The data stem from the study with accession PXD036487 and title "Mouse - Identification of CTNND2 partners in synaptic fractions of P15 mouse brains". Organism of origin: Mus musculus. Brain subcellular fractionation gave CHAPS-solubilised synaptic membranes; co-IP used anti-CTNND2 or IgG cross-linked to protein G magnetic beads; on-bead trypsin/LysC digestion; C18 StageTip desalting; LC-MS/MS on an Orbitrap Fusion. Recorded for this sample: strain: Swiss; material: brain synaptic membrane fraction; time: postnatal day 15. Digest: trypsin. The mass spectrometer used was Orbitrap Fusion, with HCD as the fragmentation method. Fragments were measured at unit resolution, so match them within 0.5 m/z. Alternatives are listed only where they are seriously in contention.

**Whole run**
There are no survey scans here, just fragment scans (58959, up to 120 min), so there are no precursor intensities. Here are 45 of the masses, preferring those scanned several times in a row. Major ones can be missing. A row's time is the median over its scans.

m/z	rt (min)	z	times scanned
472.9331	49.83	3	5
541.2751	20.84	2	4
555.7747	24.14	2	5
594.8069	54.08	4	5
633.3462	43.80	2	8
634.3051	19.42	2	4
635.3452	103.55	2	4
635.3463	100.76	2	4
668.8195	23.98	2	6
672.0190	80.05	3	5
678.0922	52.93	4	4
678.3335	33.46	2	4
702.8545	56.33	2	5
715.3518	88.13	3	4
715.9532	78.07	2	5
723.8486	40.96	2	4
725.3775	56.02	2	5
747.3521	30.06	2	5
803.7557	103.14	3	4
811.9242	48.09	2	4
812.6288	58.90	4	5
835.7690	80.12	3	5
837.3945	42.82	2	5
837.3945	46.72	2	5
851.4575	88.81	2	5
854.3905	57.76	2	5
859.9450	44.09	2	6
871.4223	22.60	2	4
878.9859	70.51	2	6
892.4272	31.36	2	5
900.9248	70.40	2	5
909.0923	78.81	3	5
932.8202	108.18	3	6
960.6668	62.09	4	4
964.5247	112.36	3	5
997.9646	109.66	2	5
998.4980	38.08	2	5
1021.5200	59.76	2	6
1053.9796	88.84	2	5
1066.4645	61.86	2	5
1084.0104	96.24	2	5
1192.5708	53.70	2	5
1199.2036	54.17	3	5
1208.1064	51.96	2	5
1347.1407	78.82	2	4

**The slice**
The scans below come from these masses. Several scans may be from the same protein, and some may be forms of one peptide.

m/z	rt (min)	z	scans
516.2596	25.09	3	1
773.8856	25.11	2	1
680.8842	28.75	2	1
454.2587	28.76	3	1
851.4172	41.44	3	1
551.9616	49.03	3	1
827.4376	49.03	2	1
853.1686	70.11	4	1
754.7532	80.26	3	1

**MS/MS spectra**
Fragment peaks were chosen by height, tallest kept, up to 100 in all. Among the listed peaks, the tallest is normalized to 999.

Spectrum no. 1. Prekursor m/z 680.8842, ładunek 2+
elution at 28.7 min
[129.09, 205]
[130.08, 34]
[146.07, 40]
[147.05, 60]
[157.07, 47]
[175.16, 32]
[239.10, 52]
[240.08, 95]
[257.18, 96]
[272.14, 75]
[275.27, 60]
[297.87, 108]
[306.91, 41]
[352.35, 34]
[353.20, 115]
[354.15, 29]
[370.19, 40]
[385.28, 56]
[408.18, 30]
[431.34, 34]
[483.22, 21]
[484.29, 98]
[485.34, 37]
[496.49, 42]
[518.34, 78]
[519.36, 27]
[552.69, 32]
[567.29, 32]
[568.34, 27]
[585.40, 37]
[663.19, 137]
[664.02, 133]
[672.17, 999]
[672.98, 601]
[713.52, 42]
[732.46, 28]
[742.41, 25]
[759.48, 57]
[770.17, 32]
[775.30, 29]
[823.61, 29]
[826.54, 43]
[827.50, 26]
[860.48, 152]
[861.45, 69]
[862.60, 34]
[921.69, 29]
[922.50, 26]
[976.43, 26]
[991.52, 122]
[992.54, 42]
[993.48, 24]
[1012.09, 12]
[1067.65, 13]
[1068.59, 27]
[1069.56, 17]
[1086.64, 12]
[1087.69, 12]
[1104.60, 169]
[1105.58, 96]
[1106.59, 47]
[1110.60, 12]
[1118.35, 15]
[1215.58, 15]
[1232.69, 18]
Ions assigned:
ion	m/z
y1 +K	147.05
y2 +K	275.27
y4 +GV	431.34
y5 +S	518.34
y7 +QI	759.48
y8 +T	860.48
y9 +M	991.52
y10 +L	1104.60
y11 +Q	1232.69
b3 +QQL	370.19
y1-H2O	129.09
y7-NH3	742.41
b2-H2O	239.10
b2-NH3	240.08
b3-NH3	353.20
b4-H2O	483.22
b4-NH3	484.29
b5-NH3	585.40
b7-NH3	826.54
b10-H2O	1068.59
b2 or y2-H2O	257.18
p-H2O^2	672.17
b3-NH3 13C	354.15
b4-NH3 13C	485.34
y5 13C	519.36
b7-NH3 13C	827.50
y8 13C	861.45
y9 13C	992.54
y10 13C	1105.58
Top candidate: QQLMTQISGVKK
Match probability: 99%
Protein: Phosphodiesterase (Pde4b, B1AWC9)

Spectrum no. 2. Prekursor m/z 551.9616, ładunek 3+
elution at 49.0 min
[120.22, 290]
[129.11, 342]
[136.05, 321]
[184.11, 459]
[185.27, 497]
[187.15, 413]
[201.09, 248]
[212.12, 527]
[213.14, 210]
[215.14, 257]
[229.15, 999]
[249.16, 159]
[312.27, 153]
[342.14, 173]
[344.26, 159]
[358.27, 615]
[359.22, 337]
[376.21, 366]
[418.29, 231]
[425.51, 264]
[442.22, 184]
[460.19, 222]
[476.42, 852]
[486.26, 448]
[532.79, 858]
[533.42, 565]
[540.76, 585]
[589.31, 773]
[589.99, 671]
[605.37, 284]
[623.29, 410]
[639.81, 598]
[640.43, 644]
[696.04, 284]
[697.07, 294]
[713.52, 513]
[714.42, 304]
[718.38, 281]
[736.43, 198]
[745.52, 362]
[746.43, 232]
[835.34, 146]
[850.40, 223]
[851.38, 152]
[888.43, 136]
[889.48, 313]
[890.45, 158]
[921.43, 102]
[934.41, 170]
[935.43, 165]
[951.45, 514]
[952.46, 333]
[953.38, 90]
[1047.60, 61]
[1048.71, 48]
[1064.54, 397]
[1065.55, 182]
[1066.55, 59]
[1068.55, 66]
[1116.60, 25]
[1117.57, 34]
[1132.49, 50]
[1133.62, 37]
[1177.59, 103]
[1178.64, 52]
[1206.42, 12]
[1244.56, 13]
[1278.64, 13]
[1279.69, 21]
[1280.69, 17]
Ions assigned:
ion	m/z
y3 +PNK	358.27
y4^2 +A	215.14
y5 +G	486.26
y6 +H	623.29
y6^2	312.27
y7 +L	736.43
y8 +N	850.40
y8^2	425.51
y9 +T	951.45
y9^2	476.42
y10 +L	1064.54
y10^2	532.79
y11 +L	1177.59
y11^2	589.31
y12^2 +T	639.81
y13^2 +F	713.52
b2 +NN	229.15
b3 +F	376.21
y1-H2O	129.11
y9-NH3	934.41
y10-NH3	1047.60
b12-NH3	1279.69
b14-H2O^2	745.52
a2	201.09
b4-NH3 or b8^2	460.19
y8 13C	851.38
y9 13C	952.46
y10-NH3 13C	1048.71
y10 13C	1065.55
y11 13C	1178.64
b12-NH3 13C	1280.69
Top candidate: NNFTLLTNLHGAPNK
Match probability: 99%
Protein: Phosphodiesterase (Pde4b, B1AWC9)

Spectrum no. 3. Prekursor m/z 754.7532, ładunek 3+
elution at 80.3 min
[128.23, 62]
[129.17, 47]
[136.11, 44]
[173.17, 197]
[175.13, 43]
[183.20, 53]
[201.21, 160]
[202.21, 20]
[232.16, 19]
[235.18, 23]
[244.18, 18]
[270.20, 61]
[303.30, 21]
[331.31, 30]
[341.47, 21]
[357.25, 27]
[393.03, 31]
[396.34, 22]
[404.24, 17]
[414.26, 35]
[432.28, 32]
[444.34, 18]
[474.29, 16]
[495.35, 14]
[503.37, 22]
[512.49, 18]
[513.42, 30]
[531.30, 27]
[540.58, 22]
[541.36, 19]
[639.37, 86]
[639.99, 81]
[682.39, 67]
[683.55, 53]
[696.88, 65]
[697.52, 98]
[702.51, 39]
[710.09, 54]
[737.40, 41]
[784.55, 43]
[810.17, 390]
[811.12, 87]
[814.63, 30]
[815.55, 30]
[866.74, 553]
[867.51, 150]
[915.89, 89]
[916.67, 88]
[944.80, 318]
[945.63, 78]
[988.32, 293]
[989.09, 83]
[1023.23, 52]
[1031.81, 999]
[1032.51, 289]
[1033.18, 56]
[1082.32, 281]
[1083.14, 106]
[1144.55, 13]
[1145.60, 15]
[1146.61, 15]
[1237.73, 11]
Ions assigned:
ion	m/z
y1 +R	175.13
y6	784.55
y6^2	393.03
y10^2	639.37
y11^2 +D	696.88
y13^2 +LL	810.17
y14^2 +L	866.74
y15^2 +V	915.89
y16^2 +G	944.80
y18^2 +SS	1031.81
y19^2 +T	1082.32
b2 +VT	201.21
b5 +SSG	432.28
b6 +V	531.30
b2-H2O	183.20
b4-H2O	357.25
b5-H2O	414.26
a2	173.17
y17^2 or b18^2	988.32
Y immonium	136.11
Top candidate: VTSSGVLLLDNYTDRIQVLR
Match probability: 99%
Protein: Phosphodiesterase (Pde4b, B1AWC9)

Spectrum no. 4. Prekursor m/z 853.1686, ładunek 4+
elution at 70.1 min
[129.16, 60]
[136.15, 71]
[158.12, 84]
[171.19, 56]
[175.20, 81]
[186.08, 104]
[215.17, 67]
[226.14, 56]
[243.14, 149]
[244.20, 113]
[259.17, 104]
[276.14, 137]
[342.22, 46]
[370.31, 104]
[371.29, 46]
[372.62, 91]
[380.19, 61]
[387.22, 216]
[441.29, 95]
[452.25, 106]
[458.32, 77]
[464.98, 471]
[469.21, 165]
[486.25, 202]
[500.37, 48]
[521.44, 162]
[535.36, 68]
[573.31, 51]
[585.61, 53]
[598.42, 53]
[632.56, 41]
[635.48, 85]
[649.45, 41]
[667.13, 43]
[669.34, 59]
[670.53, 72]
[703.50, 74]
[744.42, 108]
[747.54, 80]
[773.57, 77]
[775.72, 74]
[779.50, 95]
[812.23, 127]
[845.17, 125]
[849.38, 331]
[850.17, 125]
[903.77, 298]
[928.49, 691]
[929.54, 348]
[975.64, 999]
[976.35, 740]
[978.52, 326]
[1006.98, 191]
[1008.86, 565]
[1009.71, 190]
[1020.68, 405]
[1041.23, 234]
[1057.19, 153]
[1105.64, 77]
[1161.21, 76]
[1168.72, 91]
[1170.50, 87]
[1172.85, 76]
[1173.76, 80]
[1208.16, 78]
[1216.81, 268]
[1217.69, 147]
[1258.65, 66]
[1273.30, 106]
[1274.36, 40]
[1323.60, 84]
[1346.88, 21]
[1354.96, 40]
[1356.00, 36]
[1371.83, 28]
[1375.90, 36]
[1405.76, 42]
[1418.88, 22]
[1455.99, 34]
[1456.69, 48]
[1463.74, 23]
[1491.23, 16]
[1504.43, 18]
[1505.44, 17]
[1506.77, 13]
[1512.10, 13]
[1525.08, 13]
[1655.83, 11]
Ions assigned:
ion	m/z
y1 +R	175.20
y6	744.42
y6^2	372.62
y8 +PS	928.49
y8^2	464.98
y9^2 +I	521.44
y10 +E	1170.50
y11^2 +V	635.48
y21^2	1216.81
y22^2 +I	1273.30
y23^2 +Y	1354.96
y23^3	903.77
y25^3 +SE	975.64
y26^3 +V	1008.86
b3 +SGN	259.17
b4 +Q	387.22
b5 +V	486.25
b6 +S	573.31
b9 +EYI	978.52
b15	1655.83
b28^3	1041.23
y1-NH3	158.12
b5-NH3	469.21
a5	458.32
Y immonium	136.15
y8 13C	929.54
Top candidate: SGNQVSEYISNTFLDKQNDVEIPSPTQKDR
Match probability: 99%
Protein: Phosphodiesterase (Pde4b, B1AWC9)

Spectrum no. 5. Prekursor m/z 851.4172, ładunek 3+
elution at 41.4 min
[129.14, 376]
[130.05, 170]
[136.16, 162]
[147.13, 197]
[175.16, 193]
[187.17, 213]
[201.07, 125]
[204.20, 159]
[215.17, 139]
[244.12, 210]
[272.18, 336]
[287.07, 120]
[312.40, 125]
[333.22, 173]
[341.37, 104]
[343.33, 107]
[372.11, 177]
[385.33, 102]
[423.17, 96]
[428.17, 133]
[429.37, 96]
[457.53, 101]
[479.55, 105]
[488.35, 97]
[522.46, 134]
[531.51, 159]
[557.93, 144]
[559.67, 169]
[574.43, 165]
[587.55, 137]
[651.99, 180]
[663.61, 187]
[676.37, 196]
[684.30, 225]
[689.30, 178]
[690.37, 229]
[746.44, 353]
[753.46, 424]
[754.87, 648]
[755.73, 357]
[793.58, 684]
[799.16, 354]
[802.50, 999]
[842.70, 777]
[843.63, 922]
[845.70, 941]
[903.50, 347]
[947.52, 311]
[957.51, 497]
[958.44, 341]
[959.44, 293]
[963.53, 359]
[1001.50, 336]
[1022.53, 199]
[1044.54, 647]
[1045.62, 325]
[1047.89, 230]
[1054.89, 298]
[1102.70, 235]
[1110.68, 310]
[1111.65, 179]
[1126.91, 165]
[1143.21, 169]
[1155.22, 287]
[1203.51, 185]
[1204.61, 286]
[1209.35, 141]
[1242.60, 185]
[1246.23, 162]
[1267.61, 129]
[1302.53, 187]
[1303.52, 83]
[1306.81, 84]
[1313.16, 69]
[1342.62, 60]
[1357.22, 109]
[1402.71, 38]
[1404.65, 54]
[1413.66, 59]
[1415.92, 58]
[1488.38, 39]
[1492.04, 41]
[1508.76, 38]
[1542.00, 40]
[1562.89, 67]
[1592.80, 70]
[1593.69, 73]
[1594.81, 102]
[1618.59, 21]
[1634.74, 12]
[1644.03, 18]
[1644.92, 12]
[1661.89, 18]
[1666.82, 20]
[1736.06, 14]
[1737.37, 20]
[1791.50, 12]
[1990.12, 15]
Ions assigned:
ion	m/z
y1 +K	147.13
y2 +W	333.22
y5 +ITE	676.37
y8 +GIT	947.52
y9 +P	1044.54
y10^2 +E	587.55
y15	1736.06
y19^2	1047.89
b3 +RQS	372.11
b7	746.44
b10^2 +APE	522.46
b11^2 +A	557.93
b12 +Q	1242.60
b13^2 +H	690.37
b14 +E	1508.76
b14^2	754.87
b19	1990.12
b21^2 +TE	1110.68
b22^2 +W	1203.51
a1 or y1-H2O	129.14
p-H2O^3	845.70
y9 13C	1045.62
Top candidate: RQSSTADAPEAQHEPGITITEWK
Match probability: 99%
Protein: Phosphorylase b kinase regulatory subunit beta (Phkb, Q7TSH2)

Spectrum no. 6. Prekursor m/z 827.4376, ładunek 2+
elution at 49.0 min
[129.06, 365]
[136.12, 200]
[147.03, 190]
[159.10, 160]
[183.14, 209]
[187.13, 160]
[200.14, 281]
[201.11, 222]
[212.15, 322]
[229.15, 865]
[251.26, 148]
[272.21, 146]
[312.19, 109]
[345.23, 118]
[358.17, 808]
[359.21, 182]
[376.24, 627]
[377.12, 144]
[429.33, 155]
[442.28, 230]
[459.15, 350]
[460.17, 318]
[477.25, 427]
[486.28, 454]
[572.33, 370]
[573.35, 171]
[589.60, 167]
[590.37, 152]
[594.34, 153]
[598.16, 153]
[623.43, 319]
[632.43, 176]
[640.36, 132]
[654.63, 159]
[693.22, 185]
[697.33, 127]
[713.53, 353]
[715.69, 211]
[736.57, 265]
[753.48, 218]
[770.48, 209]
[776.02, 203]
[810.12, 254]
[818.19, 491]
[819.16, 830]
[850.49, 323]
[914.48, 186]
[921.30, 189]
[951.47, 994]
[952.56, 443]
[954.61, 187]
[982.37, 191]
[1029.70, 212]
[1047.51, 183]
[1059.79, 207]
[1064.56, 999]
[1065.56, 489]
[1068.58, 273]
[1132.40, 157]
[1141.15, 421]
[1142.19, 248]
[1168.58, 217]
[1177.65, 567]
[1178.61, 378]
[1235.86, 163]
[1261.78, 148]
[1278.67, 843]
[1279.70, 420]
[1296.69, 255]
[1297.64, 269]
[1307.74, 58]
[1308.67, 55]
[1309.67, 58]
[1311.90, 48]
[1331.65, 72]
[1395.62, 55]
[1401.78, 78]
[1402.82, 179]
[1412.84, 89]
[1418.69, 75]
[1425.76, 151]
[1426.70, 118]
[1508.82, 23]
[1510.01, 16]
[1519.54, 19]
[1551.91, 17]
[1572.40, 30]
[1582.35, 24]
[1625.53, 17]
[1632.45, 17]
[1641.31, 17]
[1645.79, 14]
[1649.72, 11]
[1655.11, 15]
The same neutral mass as scan 2, at another charge and at about the same time. The peaks in common include that scan's y5, y6, y8, y9, y10, y11, y11^2 and y13^2.
Ions assigned:
ion	m/z
y1 +K	147.03
y3 +PN	358.17
y4 +A	429.33
y5 +G	486.28
y6 +H	623.43
y8 +NL	850.49
y9 +T	951.47
y10 +L	1064.56
y11 +L	1177.65
y11^2	589.60
y12 +T	1278.67
y13 +F	1425.76
y13^2	713.53
y14^2 +N	770.48
b2 +NN	229.15
b3 +F	376.24
b4 +T	477.25
b10	1168.58
b12 +GA	1296.69
b13^2 +P	697.33
y1-H2O	129.06
y12-NH3	1261.78
b2-NH3	212.15
b4-H2O	459.15
b5-H2O	572.33
p-H2O^2	818.19
b3 13C	377.12
y9 13C	952.56
y10 13C	1065.56
y11 13C	1178.61
y12 13C	1279.70
y13 13C	1426.70
Top candidate: NNFTLLTNLHGAPNK
Match probability: 99%
Protein: Phosphodiesterase (Pde4b, B1AWC9)

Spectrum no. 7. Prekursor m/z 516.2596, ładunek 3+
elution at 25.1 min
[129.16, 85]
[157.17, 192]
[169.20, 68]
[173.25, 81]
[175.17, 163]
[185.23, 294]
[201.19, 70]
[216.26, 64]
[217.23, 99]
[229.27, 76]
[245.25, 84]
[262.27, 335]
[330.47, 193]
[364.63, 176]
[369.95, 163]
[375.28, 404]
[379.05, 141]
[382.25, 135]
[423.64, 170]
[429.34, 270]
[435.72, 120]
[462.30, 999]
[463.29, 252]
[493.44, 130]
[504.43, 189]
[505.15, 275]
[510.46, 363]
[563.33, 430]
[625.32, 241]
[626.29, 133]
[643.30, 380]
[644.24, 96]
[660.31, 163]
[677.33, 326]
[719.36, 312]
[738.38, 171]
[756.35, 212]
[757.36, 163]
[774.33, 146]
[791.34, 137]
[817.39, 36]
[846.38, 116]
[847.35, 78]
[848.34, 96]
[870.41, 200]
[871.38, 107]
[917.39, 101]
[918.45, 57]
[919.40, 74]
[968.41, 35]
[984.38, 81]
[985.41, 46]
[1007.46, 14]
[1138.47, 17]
Ions assigned:
ion	m/z
y1 +R	175.17
y2 +S	262.27
y3 +I	375.28
y4 +S	462.30
y5 +T	563.33
y6 +N	677.33
y7 +N	791.34
b2 +LM	245.25
b3 +H	382.25
b7	756.35
b7^2	379.05
b8 +N	870.41
b8^2	435.72
b9 +N	984.38
y1-H2O	157.17
y6-NH3	660.31
b6-H2O	625.32
b7-H2O	738.38
b7-H2O^2	369.95
a2	217.23
b6 or b12^2	643.30
p-H2O^3	510.46
y4 13C	463.29
b8 13C	871.38
b9 13C	985.41
Top candidate: LMHSSSLNNTSISR
Match probability: 99%
Protein: Phosphodiesterase (Pde4b, B1AWC9)

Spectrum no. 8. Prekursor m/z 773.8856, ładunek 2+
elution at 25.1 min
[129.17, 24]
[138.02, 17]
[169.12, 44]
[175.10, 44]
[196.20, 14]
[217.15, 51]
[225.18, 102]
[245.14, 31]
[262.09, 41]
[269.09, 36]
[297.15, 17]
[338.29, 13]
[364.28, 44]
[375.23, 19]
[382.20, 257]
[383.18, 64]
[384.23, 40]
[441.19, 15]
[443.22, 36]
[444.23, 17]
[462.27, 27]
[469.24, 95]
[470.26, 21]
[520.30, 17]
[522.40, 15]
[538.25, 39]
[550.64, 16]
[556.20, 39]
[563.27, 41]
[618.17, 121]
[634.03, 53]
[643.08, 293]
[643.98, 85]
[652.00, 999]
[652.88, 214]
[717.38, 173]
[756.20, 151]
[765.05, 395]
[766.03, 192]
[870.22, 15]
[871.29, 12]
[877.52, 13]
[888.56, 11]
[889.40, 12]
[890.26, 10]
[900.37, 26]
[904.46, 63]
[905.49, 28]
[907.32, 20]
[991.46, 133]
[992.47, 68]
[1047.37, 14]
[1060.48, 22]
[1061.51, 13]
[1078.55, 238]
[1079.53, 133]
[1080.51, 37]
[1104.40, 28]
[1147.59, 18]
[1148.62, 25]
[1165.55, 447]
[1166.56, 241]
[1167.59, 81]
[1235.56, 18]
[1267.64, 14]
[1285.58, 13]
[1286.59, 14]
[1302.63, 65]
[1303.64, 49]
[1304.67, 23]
Same neutral mass as scan 7, at another charge and at about the same time. Recurring here: scan 7's b3, b7, y1, y2, y3, y4 and y5.
Ions assigned:
ion	m/z
y1 +R	175.10
y2 +S	262.09
y3 +I	375.23
y4 +S	462.27
y5 +T	563.27
y8 +LNN	904.46
y9 +S	991.46
y10 +S	1078.55
y11 +S	1165.55
y12 +H	1302.63
y12^2	652.00
y13^2 +M	717.38
b3 +LMH	382.20
b4 +S	469.24
b5 +S	556.20
b7 +SL	756.20
y10-H2O	1060.48
y11-H2O	1147.59
y11-NH3	1148.62
b3-H2O	364.28
b5-H2O	538.25
a2	217.15
p-H2O^2	765.05
b3 13C	383.18
b4 13C	470.26
y8 13C	905.49
y9 13C	992.47
y10 13C	1079.53
y11 13C	1166.56
y12 13C	1303.64
Top candidate: LMHSSSLNNTSISR
Match probability: 99%
Protein: Phosphodiesterase (Pde4b, B1AWC9)

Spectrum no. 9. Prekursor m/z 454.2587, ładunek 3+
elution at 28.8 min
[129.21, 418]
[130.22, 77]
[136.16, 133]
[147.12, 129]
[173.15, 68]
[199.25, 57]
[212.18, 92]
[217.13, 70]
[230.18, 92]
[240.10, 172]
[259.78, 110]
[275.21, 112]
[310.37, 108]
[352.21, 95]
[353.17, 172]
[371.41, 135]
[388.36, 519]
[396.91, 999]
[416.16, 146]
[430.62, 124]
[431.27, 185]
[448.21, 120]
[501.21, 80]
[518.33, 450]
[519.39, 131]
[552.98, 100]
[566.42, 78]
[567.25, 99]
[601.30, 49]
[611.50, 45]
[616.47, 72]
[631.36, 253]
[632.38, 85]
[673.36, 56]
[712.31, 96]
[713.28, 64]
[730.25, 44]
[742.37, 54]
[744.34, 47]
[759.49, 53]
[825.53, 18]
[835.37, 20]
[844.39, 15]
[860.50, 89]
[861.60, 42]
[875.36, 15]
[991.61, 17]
The same neutral mass as scan 1, in a different charge state and at about the same time. Shared peaks include scan 1's y1, y2, y4, y5, y7, y8 and y9.
Ions assigned:
ion	m/z
y1 +K	147.12
y2 +K	275.21
y4 +GV	431.27
y5 +S	518.33
y5^2	259.78
y6 +I	631.36
y7 +Q	759.49
y8 +T	860.50
y8^2	430.62
y9 +M	991.61
y10^2 +L	552.98
b4	501.21
b6 +TQ	730.25
y7-NH3	742.37
y7-H2O^2	371.41
b2-NH3	240.10
b3-H2O	352.21
b3-NH3	353.17
b6-H2O	712.31
b2^2 or y1-H2O	129.21
p-H2O^3	448.21
y5 13C	519.39
y6 13C	632.38
y8 13C	861.60
Top candidate: QQLMTQISGVKK
Match probability: 99%
Protein: Phosphodiesterase (Pde4b, B1AWC9)

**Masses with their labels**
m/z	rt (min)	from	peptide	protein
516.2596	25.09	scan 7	LMHSSSLNNTSISR	Pde4b
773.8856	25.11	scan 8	LMHSSSLNNTSISR	Pde4b
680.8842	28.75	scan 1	QQLMTQISGVKK	Pde4b
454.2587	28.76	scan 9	QQLMTQISGVKK	Pde4b
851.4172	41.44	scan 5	RQSSTADAPEAQHEPGITITEWK	Phkb
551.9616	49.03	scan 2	NNFTLLTNLHGAPNK	Pde4b
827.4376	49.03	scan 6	NNFTLLTNLHGAPNK	Pde4b
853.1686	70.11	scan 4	SGNQVSEYISNTFLDKQNDVEIPSPTQKDR	Pde4b
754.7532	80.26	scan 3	VTSSGVLLLDNYTDRIQVLR	Pde4b

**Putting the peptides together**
- Scans 1, 2, 3, 4, 6, 7, 8 and 9: 5 peptides of Phosphodiesterase (Pde4b, B1AWC9). These scans cover residues 181-195, 267-296, 302-327 and 538-557 of its 736 residues.